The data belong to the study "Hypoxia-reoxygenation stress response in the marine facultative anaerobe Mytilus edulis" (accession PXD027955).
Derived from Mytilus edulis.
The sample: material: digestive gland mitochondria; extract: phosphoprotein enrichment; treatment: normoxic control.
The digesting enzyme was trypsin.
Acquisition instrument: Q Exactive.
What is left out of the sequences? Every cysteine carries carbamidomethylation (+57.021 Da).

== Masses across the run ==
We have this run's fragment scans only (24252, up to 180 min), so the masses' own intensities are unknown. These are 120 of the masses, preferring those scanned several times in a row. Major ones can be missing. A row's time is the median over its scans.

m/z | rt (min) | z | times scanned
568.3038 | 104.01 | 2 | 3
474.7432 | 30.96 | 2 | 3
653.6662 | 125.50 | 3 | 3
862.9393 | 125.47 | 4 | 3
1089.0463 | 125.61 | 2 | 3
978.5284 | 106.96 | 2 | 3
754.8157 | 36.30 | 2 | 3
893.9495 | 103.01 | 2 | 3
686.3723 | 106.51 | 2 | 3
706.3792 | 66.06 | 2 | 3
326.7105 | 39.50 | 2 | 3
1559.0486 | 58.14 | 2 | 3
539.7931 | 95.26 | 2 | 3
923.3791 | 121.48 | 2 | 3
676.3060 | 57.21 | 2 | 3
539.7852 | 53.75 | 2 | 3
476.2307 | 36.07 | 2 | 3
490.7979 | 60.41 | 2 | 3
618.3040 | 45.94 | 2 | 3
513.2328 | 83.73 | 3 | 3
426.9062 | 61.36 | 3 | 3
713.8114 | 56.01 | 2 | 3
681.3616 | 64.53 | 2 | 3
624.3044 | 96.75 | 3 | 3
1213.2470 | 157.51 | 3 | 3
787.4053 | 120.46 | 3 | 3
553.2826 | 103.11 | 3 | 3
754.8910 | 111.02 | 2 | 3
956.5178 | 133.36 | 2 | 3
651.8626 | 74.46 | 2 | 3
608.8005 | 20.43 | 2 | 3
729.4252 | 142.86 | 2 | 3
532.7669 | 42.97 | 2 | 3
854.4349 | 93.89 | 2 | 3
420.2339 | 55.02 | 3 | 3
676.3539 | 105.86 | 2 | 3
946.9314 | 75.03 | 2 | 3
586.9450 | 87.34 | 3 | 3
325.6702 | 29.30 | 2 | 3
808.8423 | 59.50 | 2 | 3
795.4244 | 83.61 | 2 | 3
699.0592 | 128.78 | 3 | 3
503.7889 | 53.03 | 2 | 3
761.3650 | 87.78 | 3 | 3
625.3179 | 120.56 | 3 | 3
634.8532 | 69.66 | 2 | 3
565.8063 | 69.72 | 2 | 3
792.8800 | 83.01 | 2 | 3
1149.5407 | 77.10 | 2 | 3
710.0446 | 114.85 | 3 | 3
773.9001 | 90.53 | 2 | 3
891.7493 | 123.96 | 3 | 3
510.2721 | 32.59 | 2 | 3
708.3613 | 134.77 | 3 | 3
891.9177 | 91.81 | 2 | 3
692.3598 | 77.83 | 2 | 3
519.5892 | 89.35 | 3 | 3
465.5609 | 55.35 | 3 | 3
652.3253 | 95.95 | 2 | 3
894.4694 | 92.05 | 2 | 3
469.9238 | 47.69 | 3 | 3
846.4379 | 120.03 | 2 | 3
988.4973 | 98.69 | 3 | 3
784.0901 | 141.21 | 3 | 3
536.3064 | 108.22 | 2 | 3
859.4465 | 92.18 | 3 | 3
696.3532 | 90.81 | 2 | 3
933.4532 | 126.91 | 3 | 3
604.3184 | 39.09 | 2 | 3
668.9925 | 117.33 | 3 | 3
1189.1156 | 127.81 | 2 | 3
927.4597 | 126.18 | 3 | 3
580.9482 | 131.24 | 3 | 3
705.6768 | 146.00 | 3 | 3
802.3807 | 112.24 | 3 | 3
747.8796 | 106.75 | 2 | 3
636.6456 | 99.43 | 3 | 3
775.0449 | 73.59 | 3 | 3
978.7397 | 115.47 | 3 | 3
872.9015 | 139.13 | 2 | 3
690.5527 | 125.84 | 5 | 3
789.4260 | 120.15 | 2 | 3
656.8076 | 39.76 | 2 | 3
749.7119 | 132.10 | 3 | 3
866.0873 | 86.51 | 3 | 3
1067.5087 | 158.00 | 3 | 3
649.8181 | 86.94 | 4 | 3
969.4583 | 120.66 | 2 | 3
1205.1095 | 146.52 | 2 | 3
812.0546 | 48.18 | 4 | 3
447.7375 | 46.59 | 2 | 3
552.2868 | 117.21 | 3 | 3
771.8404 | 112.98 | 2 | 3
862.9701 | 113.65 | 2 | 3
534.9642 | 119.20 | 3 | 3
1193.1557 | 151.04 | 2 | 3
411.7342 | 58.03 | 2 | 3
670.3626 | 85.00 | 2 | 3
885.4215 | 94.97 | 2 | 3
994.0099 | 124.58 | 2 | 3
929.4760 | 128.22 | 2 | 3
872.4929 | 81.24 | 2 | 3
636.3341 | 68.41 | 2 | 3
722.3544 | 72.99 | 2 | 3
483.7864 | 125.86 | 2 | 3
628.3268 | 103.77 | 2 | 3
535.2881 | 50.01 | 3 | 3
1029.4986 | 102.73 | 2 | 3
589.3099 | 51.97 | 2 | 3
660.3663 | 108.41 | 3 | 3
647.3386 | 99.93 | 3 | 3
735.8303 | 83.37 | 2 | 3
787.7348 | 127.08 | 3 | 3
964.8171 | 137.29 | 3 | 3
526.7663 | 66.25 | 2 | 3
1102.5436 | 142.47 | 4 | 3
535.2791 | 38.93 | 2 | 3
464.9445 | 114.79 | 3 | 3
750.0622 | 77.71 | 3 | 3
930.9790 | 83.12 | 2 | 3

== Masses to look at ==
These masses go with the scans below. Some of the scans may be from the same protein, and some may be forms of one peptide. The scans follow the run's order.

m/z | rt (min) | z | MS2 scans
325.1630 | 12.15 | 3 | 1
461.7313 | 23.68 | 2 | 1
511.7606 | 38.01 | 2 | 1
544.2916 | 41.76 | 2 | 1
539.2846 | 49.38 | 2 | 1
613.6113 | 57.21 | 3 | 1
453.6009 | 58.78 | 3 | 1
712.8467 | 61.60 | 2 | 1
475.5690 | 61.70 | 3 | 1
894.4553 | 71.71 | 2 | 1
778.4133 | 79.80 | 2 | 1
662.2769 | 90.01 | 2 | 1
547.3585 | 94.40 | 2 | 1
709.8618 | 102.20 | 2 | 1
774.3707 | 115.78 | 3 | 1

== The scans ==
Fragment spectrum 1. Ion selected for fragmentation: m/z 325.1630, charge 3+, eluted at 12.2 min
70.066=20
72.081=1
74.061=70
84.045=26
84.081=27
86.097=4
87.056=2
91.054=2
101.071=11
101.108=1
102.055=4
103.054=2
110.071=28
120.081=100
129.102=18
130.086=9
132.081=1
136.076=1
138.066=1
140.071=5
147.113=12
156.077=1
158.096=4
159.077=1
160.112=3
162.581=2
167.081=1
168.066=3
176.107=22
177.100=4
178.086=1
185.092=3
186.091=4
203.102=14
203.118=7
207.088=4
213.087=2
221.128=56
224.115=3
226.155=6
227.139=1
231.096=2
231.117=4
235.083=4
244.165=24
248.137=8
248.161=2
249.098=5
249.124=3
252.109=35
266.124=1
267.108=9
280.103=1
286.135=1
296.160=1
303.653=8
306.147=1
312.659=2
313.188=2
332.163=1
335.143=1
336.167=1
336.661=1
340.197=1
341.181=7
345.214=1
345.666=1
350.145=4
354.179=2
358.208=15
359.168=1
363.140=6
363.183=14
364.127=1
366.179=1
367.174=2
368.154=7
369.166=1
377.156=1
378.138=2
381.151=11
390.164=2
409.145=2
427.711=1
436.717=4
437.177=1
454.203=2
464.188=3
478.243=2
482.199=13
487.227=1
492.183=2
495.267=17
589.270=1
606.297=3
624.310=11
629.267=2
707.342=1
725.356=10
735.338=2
Candidate: TFTEHNPK (prob. 0.99)
Matched peaks: 147.113 -> y1, 74.061 -> y1++, 244.165 -> y2, 358.208 -> y3, 495.267 -> y4, 248.137 -> y4++, 624.310 -> y5, 312.659 -> y5++, 725.356 -> y6, 363.183 -> y6++, 436.717 -> y7++, 249.124 -> b2, 129.102 -> y1-H2O, 130.086 -> y1-NH3, 226.155 -> y2-H2O, 227.139 -> y2-NH3, 340.197 -> y3-H2O, 341.181 -> y3-NH3, 478.243 -> y4-NH3, 606.297 -> y5-H2O, 303.653 -> y5-H2O++, 707.342 -> y6-H2O, 354.179 -> y6-H2O++, 427.711 -> y7-H2O++, 332.163 -> b3-H2O, 221.128 -> a2, 203.102 -> TE-CO internal, 213.087 -> TE-H2O internal, 224.115 -> HN-CO internal, 231.096 -> TE internal, 249.098 -> EH-H2O internal, 252.109 -> HN internal, 267.108 -> EH internal, 350.145 -> TEH-H2O internal, 363.140 -> EHN-H2O internal, 368.154 -> TEH internal, 381.151 -> EHN internal, 482.199 -> TEHN internal, 70.066 -> immonium P, 84.045 -> immonium E-H2O, 84.081 -> immonium K-NH3, 87.056 -> immonium N, 101.108 -> immonium K, 102.055 -> immonium E, 110.071 -> immonium H, 120.081 -> immonium F

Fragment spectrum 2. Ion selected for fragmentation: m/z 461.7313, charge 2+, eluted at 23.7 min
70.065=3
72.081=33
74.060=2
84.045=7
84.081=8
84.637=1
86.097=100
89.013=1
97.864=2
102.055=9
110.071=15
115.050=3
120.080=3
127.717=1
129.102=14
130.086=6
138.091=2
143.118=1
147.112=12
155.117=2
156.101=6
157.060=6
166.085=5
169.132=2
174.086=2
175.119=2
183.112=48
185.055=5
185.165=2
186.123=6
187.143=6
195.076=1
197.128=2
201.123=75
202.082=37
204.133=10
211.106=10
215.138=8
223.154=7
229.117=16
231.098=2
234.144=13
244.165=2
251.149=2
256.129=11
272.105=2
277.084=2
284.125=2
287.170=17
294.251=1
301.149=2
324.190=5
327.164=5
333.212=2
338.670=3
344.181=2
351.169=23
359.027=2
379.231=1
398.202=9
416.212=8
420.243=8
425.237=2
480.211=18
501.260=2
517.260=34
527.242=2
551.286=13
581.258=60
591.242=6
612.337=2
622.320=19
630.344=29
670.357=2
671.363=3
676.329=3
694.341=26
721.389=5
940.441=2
Candidate: EVLTEM(+15.99)GK (prob. 0.99)
Matched peaks: 147.112 -> y1, 204.133 -> y2, 351.169 -> y3, 480.211 -> y4, 581.258 -> y5, 694.341 -> y6, 229.117 -> b2, 129.102 -> y1-H2O, 130.086 -> y1-NH3, 186.123 -> y2-H2O, 287.170 -> y3-CH4SO, 416.212 -> y4-CH4SO, 517.260 -> y5-CH4SO, 630.344 -> y6-CH4SO, 676.329 -> y6-H2O, 338.670 -> y6-H2O++, 211.106 -> b2-H2O, 324.190 -> b3-H2O, 425.237 -> b4-H2O, 102.055 -> a1, 201.123 -> a2, 187.143 -> LT-CO internal, 197.128 -> LT-H2O internal, 215.138 -> LT internal, 231.098 -> TE internal, 277.084 -> EM(+15.99) internal, 344.181 -> LTE internal, 72.081 -> immonium V, 74.060 -> immonium T, 84.045 -> immonium E-H2O, 84.081 -> immonium K-NH3, 86.097 -> immonium L/I

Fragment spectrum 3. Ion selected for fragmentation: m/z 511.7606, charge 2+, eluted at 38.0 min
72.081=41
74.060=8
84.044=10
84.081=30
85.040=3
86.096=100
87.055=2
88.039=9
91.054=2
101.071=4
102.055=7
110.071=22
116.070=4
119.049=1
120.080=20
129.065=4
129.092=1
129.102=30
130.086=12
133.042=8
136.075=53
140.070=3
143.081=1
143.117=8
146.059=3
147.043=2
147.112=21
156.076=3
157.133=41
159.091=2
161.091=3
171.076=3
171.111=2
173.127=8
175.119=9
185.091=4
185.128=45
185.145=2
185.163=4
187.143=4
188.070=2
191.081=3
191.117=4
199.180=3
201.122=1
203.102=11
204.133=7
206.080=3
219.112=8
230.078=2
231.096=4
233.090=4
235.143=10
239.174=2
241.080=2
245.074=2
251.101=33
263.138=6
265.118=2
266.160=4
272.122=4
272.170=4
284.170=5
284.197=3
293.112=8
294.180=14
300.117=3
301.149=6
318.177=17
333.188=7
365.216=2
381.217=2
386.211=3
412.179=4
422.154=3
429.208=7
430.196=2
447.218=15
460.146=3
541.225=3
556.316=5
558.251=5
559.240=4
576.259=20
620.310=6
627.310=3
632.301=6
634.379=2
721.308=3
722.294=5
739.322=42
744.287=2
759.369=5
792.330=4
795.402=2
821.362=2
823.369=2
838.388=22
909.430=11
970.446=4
Candidate: LAVYEENGK (prob. 0.99)
Matched peaks: 147.112 -> y1, 204.133 -> y2, 318.177 -> y3, 447.218 -> y4, 576.259 -> y5, 739.322 -> y6, 838.388 -> y7, 909.430 -> y8, 185.128 -> b2, 284.197 -> b3, 129.102 -> y1-H2O, 130.086 -> y1-NH3, 301.149 -> y3-NH3, 429.208 -> y4-H2O, 430.196 -> y4-NH3, 558.251 -> y5-H2O, 559.240 -> y5-NH3, 721.308 -> y6-H2O, 722.294 -> y6-NH3, 821.362 -> y7-NH3, 157.133 -> a2, 143.117 -> AV-CO internal, 171.111 -> AV internal, 235.143 -> VY-CO internal, 263.138 -> VY internal, 265.118 -> YE-CO internal, 293.112 -> YE internal, 422.154 -> YEE internal, 72.081 -> immonium V, 84.044 -> immonium E-H2O, 84.081 -> immonium K-NH3, 86.096 -> immonium L/I, 87.055 -> immonium N, 102.055 -> immonium E, 136.075 -> immonium Y

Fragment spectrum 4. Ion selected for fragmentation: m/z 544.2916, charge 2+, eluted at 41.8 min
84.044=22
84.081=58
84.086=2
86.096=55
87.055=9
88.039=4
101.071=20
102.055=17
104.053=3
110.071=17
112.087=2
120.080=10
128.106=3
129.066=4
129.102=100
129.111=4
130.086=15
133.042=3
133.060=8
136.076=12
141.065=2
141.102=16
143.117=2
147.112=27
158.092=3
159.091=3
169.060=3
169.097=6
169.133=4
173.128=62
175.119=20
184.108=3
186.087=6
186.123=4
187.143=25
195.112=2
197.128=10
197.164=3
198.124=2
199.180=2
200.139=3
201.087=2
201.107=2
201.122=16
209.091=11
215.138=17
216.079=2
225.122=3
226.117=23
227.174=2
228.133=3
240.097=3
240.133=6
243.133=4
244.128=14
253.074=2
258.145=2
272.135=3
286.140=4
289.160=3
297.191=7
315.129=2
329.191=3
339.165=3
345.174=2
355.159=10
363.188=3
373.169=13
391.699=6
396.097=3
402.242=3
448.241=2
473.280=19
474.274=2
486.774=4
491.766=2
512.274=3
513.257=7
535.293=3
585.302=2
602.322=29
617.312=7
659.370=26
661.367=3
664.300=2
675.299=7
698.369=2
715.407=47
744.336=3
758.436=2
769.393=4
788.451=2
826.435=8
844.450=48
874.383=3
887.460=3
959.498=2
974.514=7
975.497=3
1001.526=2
Candidate: DKELEALNR (prob. 0.99)
Matched peaks: 175.119 -> y1, 289.160 -> y2, 402.242 -> y3, 473.280 -> y4, 602.322 -> y5, 715.407 -> y6, 844.450 -> y7, 486.774 -> y8++, 244.128 -> b2, 373.169 -> b3, 158.092 -> y1-NH3, 272.135 -> y2-NH3, 585.302 -> y5-NH3, 826.435 -> y7-H2O, 226.117 -> b2-H2O, 355.159 -> b3-H2O, 391.699 -> b7-NH3++, 88.039 -> a1, 345.174 -> a3, 84.044 -> immonium E-H2O, 84.081 -> immonium K-NH3, 86.096 -> immonium L/I, 87.055 -> immonium N, 102.055 -> immonium E, 112.087 -> immonium R-NH3, 129.111 -> immonium R

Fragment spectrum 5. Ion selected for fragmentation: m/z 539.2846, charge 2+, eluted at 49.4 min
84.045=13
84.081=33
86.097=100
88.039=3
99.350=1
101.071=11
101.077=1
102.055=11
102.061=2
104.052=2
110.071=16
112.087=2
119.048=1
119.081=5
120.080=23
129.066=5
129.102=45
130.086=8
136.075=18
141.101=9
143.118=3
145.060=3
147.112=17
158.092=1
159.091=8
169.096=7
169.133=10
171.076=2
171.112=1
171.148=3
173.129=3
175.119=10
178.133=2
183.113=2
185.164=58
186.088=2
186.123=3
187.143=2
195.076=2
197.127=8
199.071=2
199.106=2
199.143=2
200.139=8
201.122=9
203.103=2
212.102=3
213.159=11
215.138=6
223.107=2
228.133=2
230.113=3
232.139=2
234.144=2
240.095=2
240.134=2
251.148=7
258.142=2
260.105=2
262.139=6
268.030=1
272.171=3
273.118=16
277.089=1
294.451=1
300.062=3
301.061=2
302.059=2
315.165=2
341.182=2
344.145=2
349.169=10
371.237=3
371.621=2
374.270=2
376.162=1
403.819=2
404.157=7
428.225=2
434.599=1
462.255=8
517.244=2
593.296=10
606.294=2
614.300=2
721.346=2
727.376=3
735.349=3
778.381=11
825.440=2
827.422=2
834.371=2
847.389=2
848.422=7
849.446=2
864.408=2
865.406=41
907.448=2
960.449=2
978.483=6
Candidate: VISGQMLSDK (prob. 0.99)
Matched peaks: 147.112 -> y1, 262.139 -> y2, 349.169 -> y3, 462.255 -> y4, 593.296 -> y5, 721.346 -> y6, 778.381 -> y7, 865.406 -> y8, 978.483 -> y9, 213.159 -> b2, 129.102 -> y1-H2O, 130.086 -> y1-NH3, 847.389 -> y8-H2O, 185.164 -> a2, 145.060 -> SG internal, 158.092 -> GQ-CO internal, 173.129 -> IS-CO internal, 183.113 -> IS-H2O internal, 186.088 -> GQ internal, 201.122 -> IS internal, 240.134 -> ISG-H2O internal, 258.142 -> ISG internal, 260.105 -> QM internal, 273.118 -> SGQ internal, 404.157 -> SGQM internal, 84.045 -> immonium Q-NH3, 84.081 -> immonium K-NH3, 86.097 -> immonium L/I, 88.039 -> immonium D, 101.071 -> immonium Q, 104.052 -> immonium M

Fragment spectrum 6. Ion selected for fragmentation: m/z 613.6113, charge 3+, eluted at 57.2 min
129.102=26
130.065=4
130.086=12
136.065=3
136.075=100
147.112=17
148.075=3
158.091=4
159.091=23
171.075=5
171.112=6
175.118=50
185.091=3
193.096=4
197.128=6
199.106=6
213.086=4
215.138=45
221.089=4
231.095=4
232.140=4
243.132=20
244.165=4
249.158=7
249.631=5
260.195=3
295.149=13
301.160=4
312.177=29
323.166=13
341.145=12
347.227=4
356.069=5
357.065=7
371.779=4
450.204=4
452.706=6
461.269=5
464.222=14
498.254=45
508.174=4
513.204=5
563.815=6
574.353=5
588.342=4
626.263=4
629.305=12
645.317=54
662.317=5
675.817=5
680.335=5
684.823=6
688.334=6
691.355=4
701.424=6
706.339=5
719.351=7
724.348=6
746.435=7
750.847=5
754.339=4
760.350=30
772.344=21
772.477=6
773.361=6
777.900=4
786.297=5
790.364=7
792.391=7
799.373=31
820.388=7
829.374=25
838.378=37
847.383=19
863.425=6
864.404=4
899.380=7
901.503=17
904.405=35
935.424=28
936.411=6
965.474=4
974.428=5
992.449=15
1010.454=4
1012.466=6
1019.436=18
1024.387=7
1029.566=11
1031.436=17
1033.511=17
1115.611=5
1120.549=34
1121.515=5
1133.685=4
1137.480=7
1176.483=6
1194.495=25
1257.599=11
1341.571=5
Candidate: YGSRPTGTDGSDFWHR (prob. 0.99)
Matched peaks: 175.118 -> y1, 312.177 -> y2, 498.254 -> y3, 249.631 -> y3++, 645.317 -> y4, 323.166 -> y4++, 760.350 -> y5, 847.383 -> y6, 904.405 -> y7, 452.706 -> y7++, 1019.436 -> y8, 838.378 -> y15++, 221.089 -> b2, 464.222 -> b4, 662.317 -> b6, 719.351 -> b7, 820.388 -> b8, 935.424 -> b9, 992.449 -> b10, 1194.495 -> b12, 1341.571 -> b13, 158.091 -> y1-NH3, 295.149 -> y2-NH3, 829.374 -> y6-H2O, 974.428 -> b10-H2O, 1176.483 -> b12-H2O, 193.096 -> a2, 691.355 -> a7, 171.112 -> PT-CO internal, 199.106 -> PT internal, 301.160 -> GSR internal, 136.075 -> immonium Y, 159.091 -> immonium W
Probable second peptide in the scan: IEPDQHSGDDTALNSIK/3 at m/z 613.97, with 147.112 -> y1, 243.132 -> b2, 260.195 -> y2, 347.227 -> y3, 461.269 -> y4, 574.353 -> y5, 746.435 -> y7, 1033.511 -> y10, 1120.549 -> y11, 1257.599 -> y12

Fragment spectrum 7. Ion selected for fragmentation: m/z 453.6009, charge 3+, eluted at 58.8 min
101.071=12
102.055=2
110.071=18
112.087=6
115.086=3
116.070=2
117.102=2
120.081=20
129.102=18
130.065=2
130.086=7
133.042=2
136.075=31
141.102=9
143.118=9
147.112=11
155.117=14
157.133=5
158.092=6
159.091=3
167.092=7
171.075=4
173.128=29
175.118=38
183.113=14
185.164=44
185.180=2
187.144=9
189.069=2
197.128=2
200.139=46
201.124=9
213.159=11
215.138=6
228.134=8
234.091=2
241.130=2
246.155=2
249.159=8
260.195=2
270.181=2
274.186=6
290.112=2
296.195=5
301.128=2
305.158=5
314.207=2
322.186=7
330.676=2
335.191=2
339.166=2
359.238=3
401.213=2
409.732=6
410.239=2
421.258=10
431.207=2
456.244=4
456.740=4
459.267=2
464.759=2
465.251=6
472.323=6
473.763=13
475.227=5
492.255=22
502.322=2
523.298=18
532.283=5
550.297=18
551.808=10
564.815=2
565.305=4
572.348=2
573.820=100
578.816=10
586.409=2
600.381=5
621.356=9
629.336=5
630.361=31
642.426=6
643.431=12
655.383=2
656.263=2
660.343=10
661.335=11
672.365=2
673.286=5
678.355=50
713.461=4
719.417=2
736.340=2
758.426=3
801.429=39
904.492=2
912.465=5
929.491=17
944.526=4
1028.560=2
Candidate: VLTVQGLRPGYR (prob. 0.99)
Matched peaks: 175.118 -> y1, 492.255 -> y4, 409.732 -> y7++, 473.763 -> y8++, 523.298 -> y9++, 573.820 -> y10++, 630.361 -> y11++, 213.159 -> b2, 314.207 -> b3, 158.092 -> y1-NH3, 475.227 -> y4-NH3, 801.429 -> y7-NH3, 929.491 -> y8-NH3, 465.251 -> y8-NH3++, 1028.560 -> y9-NH3, 564.815 -> y10-H2O++, 565.305 -> y10-NH3++, 621.356 -> y11-H2O++, 296.195 -> b3-H2O, 185.164 -> a2, 173.128 -> TV-CO internal, 183.113 -> TV-H2O internal, 187.144 -> LT-CO internal, 197.128 -> LT-H2O internal, 200.139 -> VQ-CO internal, 201.124 -> TV internal, 215.138 -> LT internal, 228.134 -> VQ internal, 101.071 -> immonium Q, 112.087 -> immonium R-NH3, 136.075 -> immonium Y

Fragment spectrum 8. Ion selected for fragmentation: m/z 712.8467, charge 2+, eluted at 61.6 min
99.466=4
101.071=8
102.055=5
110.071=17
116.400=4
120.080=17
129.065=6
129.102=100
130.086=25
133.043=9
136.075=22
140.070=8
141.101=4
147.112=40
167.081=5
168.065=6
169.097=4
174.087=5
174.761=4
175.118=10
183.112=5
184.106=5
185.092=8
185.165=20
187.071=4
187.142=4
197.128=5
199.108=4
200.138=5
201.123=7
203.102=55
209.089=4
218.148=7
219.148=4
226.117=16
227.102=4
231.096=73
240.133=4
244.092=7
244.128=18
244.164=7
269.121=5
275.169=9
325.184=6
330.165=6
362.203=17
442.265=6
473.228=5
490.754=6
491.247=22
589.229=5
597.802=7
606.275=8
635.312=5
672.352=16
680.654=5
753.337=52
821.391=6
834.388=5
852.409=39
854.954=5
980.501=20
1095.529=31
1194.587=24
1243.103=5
Candidate: TEVDKVFDESGAK (prob. 0.99)
Matched peaks: 147.112 -> y1, 218.148 -> y2, 275.169 -> y3, 362.203 -> y4, 491.247 -> y5, 606.275 -> y6, 753.337 -> y7, 852.409 -> y8, 980.501 -> y9, 490.754 -> y9++, 1095.529 -> y10, 1194.587 -> y11, 597.802 -> y11++, 231.096 -> b2, 330.165 -> b3, 672.352 -> b6, 129.102 -> y1-H2O, 130.086 -> y1-NH3, 200.138 -> y2-H2O, 201.123 -> y2-NH3, 473.228 -> y5-H2O, 834.388 -> y8-H2O, 203.102 -> a2, 101.071 -> GA-CO internal, 129.065 -> GA internal, 244.128 -> DK internal, 442.265 -> VDKV internal, 102.055 -> immonium E, 120.080 -> immonium F

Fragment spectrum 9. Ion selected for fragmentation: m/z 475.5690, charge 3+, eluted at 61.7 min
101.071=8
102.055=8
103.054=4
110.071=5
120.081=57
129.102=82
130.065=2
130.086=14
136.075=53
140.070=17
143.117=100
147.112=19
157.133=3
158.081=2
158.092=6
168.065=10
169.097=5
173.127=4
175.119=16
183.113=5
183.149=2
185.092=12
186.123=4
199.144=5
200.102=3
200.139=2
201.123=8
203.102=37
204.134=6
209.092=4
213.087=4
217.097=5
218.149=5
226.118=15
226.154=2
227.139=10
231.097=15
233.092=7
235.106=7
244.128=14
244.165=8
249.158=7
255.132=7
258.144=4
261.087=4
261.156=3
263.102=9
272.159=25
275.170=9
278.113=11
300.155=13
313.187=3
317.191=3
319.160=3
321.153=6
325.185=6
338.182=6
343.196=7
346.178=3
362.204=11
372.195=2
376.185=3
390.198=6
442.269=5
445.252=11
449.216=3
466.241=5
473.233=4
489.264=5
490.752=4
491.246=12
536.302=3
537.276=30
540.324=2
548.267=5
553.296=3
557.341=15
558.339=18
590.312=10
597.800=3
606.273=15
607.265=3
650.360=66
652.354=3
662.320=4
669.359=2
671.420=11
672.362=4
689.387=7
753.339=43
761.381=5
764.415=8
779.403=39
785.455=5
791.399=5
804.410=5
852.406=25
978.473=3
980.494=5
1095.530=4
Same neutral mass as scan 8, at another charge and at about the same time. Recurring here: scan 8's y5, y6, y7, y8, y9, y9++, y10 and y11++.
Candidate: TEVDKVFDESGAK (prob. 0.99)
Matched peaks: 147.112 -> y1, 218.149 -> y2, 275.170 -> y3, 362.204 -> y4, 491.246 -> y5, 606.273 -> y6, 753.339 -> y7, 852.406 -> y8, 980.494 -> y9, 490.752 -> y9++, 1095.530 -> y10, 548.267 -> y10++, 597.800 -> y11++, 662.320 -> y12++, 231.097 -> b2, 672.362 -> b6, 129.102 -> y1-H2O, 130.086 -> y1-NH3, 200.139 -> y2-H2O, 201.123 -> y2-NH3, 258.144 -> y3-NH3, 473.233 -> y5-H2O, 213.087 -> b2-H2O, 203.102 -> a2, 343.196 -> VDK internal, 102.055 -> immonium E, 120.081 -> immonium F

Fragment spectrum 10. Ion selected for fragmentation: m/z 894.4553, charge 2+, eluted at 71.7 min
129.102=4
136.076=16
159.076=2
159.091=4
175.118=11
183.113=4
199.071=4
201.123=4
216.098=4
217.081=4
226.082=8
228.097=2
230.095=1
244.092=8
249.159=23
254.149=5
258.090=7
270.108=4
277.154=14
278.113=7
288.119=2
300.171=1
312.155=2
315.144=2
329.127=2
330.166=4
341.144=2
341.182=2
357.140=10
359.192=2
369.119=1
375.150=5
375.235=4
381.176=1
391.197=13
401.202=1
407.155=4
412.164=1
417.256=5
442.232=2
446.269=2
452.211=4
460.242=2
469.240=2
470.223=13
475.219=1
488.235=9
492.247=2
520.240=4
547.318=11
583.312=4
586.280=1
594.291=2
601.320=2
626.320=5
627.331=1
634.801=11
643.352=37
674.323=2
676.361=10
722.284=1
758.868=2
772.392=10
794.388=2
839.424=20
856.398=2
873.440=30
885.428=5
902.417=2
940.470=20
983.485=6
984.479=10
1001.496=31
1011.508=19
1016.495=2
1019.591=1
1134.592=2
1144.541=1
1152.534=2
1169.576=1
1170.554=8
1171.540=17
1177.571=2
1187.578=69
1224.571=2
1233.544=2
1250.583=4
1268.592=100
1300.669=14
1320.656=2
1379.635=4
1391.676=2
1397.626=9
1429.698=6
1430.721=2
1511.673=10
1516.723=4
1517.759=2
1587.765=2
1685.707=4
Candidate: LSASEIWQTEPENKR (prob. 0.90)
Matched peaks: 175.118 -> y1, 417.256 -> y3, 643.352 -> y5, 772.392 -> y6, 873.440 -> y7, 1001.496 -> y8, 1187.578 -> y9, 594.291 -> y9++, 1300.669 -> y10, 1429.698 -> y11, 1516.723 -> y12, 758.868 -> y12++, 1587.765 -> y13, 794.388 -> y13++, 201.123 -> b2, 359.192 -> b4, 488.235 -> b5, 601.320 -> b6, 1016.495 -> b9, 626.320 -> y5-NH3, 983.485 -> y8-H2O, 984.479 -> y8-NH3, 492.247 -> y8-H2O++, 1169.576 -> y9-H2O, 1170.554 -> y9-NH3, 183.113 -> b2-H2O, 254.149 -> b3-H2O, 341.182 -> b4-H2O, 470.223 -> b5-H2O, 583.312 -> b6-H2O, 1224.571 -> b11-H2O, 460.242 -> a5, 159.076 -> SA internal, 199.071 -> SE-H2O internal, 216.098 -> EN-CO internal, 217.081 -> SE internal, 226.082 -> EN-H2O internal, 244.092 -> EN internal, 270.108 -> ASE-H2O internal, 288.119 -> ASE internal, 300.171 -> IW internal, 312.155 -> SEI-H2O internal, 315.144 -> WQ internal, 330.166 -> SEI internal, 341.144 -> PEN internal, 375.150 -> SASE internal, 401.202 -> ASEI internal, 469.240 -> PENK internal, 159.091 -> immonium W
Probable second peptide in the scan: LYNEPCATYETASLR/2 at m/z 894.42, with 277.154 -> b2, 375.235 -> y3, 391.197 -> b3, 446.269 -> y4, 520.240 -> b4, 547.318 -> y5, 676.361 -> y6, 839.424 -> y7, 940.470 -> y8, 1011.508 -> y9, 1171.540 -> y10, 1268.592 -> y11, 1397.626 -> y12, 1511.673 -> y13

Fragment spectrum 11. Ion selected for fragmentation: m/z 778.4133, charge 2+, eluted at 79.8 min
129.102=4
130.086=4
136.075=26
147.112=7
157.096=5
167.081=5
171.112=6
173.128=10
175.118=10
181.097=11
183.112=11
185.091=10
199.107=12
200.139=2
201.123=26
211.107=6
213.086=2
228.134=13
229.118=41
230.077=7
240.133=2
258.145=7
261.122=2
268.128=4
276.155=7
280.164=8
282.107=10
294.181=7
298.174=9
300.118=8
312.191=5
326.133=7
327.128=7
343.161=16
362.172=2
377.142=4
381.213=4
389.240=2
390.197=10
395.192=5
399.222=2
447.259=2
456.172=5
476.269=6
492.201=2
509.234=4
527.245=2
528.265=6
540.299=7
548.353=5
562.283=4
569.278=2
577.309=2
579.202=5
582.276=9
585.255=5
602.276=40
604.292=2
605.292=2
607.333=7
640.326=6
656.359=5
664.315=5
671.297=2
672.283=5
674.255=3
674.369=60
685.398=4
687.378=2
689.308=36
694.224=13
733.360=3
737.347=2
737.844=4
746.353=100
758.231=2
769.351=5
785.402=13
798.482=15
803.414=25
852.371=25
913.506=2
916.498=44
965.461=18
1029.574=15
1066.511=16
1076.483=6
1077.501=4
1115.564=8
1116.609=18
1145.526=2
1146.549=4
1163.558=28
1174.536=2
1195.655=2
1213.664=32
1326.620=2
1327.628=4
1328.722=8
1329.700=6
Candidate: LNDPSIIEPTSIEK (prob. 0.99)
Matched peaks: 147.112 -> y1, 276.155 -> y2, 389.240 -> y3, 476.269 -> y4, 577.309 -> y5, 674.369 -> y6, 803.414 -> y7, 916.498 -> y8, 1029.574 -> y9, 1116.609 -> y10, 1213.664 -> y11, 607.333 -> y11++, 228.134 -> b2, 343.161 -> b3, 527.245 -> b5, 640.326 -> b6, 129.102 -> y1-H2O, 130.086 -> y1-NH3, 258.145 -> y2-H2O, 656.359 -> y6-H2O, 785.402 -> y7-H2O, 1195.655 -> y11-H2O, 211.107 -> b2-NH3, 326.133 -> b3-NH3, 509.234 -> b5-H2O, 200.139 -> a2, 280.164 -> PSI-H2O internal, 282.107 -> DPS-H2O internal, 298.174 -> PSI internal, 300.118 -> DPS internal, 327.128 -> NDP internal, 399.222 -> PTSI internal, 528.265 -> PTSIE internal, 540.299 -> PSIIE internal
Probable second peptide in the scan: VEYPTLYSPDNEK/2 at m/z 777.87, with 229.118 -> b2, 390.197 -> y3, 602.276 -> y5, 689.308 -> y6, 852.371 -> y7, 1163.558 -> y10, 1326.620 -> y11

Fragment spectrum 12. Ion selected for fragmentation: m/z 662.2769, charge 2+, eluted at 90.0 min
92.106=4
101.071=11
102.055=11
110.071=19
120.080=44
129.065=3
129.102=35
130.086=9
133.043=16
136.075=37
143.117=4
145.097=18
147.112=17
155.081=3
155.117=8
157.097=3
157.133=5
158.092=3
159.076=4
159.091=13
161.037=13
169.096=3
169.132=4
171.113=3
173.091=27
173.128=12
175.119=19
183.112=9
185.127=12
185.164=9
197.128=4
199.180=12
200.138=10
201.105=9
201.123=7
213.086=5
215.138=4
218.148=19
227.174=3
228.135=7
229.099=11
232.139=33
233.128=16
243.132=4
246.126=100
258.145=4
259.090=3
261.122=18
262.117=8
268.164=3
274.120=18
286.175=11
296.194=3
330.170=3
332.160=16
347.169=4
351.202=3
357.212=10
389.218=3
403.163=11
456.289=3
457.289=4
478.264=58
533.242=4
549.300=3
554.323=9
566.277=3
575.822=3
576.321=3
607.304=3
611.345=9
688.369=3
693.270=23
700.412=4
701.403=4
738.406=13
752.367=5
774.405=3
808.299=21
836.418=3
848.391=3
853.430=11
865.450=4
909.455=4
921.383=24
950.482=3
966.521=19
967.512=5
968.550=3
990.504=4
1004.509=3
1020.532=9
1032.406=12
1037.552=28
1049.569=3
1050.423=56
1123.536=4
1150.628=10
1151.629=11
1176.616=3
Candidate: CIELDCWDGR (prob. 0.99)
Matched peaks: 175.119 -> y1, 232.139 -> y2, 347.169 -> y3, 533.242 -> y4, 693.270 -> y5, 808.299 -> y6, 921.383 -> y7, 1050.423 -> y8, 274.120 -> b2, 403.163 -> b3, 158.092 -> y1-NH3, 1032.406 -> y8-H2O, 133.043 -> a1, 246.126 -> a2, 102.055 -> immonium E, 159.091 -> immonium W

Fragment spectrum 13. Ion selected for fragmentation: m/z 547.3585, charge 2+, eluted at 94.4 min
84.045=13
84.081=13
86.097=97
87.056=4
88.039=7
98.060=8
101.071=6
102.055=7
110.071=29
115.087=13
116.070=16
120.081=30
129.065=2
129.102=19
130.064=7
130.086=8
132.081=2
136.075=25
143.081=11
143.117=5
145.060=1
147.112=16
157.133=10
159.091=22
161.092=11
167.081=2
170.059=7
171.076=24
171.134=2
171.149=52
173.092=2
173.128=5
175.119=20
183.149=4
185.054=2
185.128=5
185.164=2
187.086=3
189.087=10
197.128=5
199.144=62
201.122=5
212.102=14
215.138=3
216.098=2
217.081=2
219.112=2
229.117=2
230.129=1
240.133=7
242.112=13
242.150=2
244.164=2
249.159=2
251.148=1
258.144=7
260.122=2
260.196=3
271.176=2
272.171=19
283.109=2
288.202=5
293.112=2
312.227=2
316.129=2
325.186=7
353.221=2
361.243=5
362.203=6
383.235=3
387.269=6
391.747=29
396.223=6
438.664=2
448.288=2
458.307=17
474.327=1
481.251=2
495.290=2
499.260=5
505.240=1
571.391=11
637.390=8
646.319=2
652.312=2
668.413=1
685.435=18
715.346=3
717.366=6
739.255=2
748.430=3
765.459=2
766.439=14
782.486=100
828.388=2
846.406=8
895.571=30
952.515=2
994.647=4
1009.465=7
Candidate: VVLPNLAVIR (prob. 0.99)
Matched peaks: 175.119 -> y1, 288.202 -> y2, 387.269 -> y3, 458.307 -> y4, 571.391 -> y5, 685.435 -> y6, 782.486 -> y7, 391.747 -> y7++, 895.571 -> y8, 448.288 -> y8++, 994.647 -> y9, 199.144 -> b2, 312.227 -> b3, 271.176 -> y2-NH3, 668.413 -> y6-NH3, 765.459 -> y7-NH3, 383.235 -> y7-NH3++, 171.149 -> a2, 157.133 -> LA-CO internal, 185.128 -> LA internal, 212.102 -> PN internal, 325.186 -> LPN internal, 396.223 -> PNLA internal, 495.290 -> PNLAV internal, 86.097 -> immonium L/I, 87.056 -> immonium N

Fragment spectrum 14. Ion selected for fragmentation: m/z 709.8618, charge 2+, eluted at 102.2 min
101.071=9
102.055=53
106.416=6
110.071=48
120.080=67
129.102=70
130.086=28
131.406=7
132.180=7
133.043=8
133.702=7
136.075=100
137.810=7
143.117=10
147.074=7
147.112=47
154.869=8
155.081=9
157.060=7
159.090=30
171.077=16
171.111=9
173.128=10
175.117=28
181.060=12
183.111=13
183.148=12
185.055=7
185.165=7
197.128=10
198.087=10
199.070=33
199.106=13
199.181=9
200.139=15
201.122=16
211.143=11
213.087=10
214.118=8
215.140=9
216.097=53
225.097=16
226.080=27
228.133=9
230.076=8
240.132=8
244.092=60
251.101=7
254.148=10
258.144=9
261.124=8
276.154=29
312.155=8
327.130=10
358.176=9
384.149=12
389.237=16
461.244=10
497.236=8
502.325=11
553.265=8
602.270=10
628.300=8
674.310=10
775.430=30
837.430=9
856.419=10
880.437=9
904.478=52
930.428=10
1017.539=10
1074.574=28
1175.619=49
Candidate: NETGIESWIIEK (prob. 0.99)
Matched peaks: 147.112 -> y1, 276.154 -> y2, 389.237 -> y3, 502.325 -> y4, 775.430 -> y6, 904.478 -> y7, 1074.574 -> y9, 1175.619 -> y10, 244.092 -> b2, 129.102 -> y1-H2O, 130.086 -> y1-NH3, 258.144 -> y2-H2O, 226.080 -> b2-H2O, 327.130 -> b3-H2O, 384.149 -> b4-H2O, 497.236 -> b5-H2O, 216.097 -> a2, 102.055 -> immonium E, 159.090 -> immonium W

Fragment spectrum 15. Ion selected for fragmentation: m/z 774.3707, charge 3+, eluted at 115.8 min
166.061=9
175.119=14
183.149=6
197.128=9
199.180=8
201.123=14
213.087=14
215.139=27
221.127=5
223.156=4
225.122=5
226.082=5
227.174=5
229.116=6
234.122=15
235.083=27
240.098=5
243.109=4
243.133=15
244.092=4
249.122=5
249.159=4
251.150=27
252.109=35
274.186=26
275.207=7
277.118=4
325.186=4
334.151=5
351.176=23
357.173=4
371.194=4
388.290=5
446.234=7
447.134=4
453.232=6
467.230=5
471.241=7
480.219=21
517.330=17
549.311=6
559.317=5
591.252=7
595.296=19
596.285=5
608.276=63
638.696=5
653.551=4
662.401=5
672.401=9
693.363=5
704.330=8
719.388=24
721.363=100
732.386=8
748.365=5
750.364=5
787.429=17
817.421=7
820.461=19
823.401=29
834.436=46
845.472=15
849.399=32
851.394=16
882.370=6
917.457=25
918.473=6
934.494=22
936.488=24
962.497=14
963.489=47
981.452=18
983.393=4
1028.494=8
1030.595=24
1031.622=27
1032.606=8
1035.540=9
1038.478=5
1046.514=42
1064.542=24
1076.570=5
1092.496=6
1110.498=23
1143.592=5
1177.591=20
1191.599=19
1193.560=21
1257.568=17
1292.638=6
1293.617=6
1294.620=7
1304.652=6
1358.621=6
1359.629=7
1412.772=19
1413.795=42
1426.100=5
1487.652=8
Candidate: NHVEQIIETFEM(+15.99)DSDELKK (prob. 0.99)
Matched peaks: 275.207 -> y2, 388.290 -> y3, 517.330 -> y4, 719.388 -> y6, 981.452 -> y8, 1110.498 -> y9, 1257.568 -> y10, 1358.621 -> y11, 1487.652 -> y12, 252.109 -> b2, 351.176 -> b3, 480.219 -> b4, 608.276 -> b5, 721.363 -> b6, 834.436 -> b7, 963.489 -> b8, 1064.542 -> b9, 917.457 -> y8-CH4SO, 1092.496 -> y9-H2O, 1193.560 -> y10-CH4SO, 1294.620 -> y11-CH4SO, 235.083 -> b2-NH3, 334.151 -> b3-NH3, 591.252 -> b5-NH3, 704.330 -> b6-NH3, 817.421 -> b7-NH3, 1046.514 -> b9-H2O, 693.363 -> a6, 199.180 -> II-CO internal, 201.123 -> VE-CO internal, 215.139 -> IE-CO internal, 221.127 -> TF-CO internal, 225.122 -> IE-H2O internal, 227.174 -> II internal, 229.116 -> VE internal, 243.133 -> IE internal, 249.122 -> TF internal, 277.118 -> FE internal, 357.173 -> VEQ internal, 371.194 -> EQI internal, 447.134 -> DSDE internal, 1359.629 -> y11 13C

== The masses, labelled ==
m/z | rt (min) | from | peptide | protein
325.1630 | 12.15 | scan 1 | TFTEHNPK | Amine oxidase (A0A8S3VA73)
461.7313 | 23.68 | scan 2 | EVLTEM(+15.99)GK | Amine oxidase (A0A8S3VA73)
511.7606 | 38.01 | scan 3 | LAVYEENGK | 1-phosphatidylinositol 4,5-bisphosphate phosphodiesterase (A0A8S3SHQ6)
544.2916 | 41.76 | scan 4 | DKELEALNR | 1-phosphatidylinositol 4,5-bisphosphate phosphodiesterase (A0A8S3SHQ6)
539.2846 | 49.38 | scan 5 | VISGQMLSDK | 1-phosphatidylinositol 4,5-bisphosphate phosphodiesterase (A0A8S3SHQ6)
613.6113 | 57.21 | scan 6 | YGSRPTGTDGSDFWHR | Protein jagunal (A0A8S3RRK7)
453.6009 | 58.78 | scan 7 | VLTVQGLRPGYR | 1-phosphatidylinositol 4,5-bisphosphate phosphodiesterase (A0A8S3SHQ6)
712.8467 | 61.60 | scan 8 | TEVDKVFDESGAK | 1-phosphatidylinositol 4,5-bisphosphate phosphodiesterase (A0A8S3SHQ6)
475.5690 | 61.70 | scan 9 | TEVDKVFDESGAK | 1-phosphatidylinositol 4,5-bisphosphate phosphodiesterase (A0A8S3SHQ6)
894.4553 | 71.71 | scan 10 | LSASEIWQTEPENKR | Amine oxidase (A0A8S3VA73)
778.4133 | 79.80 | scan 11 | LNDPSIIEPTSIEK | 1-phosphatidylinositol 4,5-bisphosphate phosphodiesterase (A0A8S3SHQ6)
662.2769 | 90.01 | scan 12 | CIELDCWDGR | 1-phosphatidylinositol 4,5-bisphosphate phosphodiesterase (A0A8S3SHQ6)
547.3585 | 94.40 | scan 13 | VVLPNLAVIR | 1-phosphatidylinositol 4,5-bisphosphate phosphodiesterase (A0A8S3SHQ6)
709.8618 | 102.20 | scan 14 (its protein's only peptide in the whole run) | NETGIESWIIEK | Palmitoyltransferase (A0A8S3U4B6) (rests on one peptide)
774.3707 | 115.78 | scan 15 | NHVEQIIETFEM(+15.99)DSDELKK | 1-phosphatidylinositol 4,5-bisphosphate phosphodiesterase (A0A8S3SHQ6)

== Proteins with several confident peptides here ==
- Scans 1, 2 and 10: 3 peptides of Amine oxidase (MEDL_63363, A0A8S3VA73). These scans cover residues 568-575 and 858-880 of its 926 residues.
- Scans 3, 4, 5, 7, 8, 9, 11, 12, 13 and 15: 9 peptides of 1-phosphatidylinositol 4,5-bisphosphate phosphodiesterase (MEDL_34141, A0A8S3SHQ6). These scans cover residues 227-239, 363-372, 693-702, 748-766, 772-783, 931-944, 959-967 and 1085-1103 of its 1210 residues.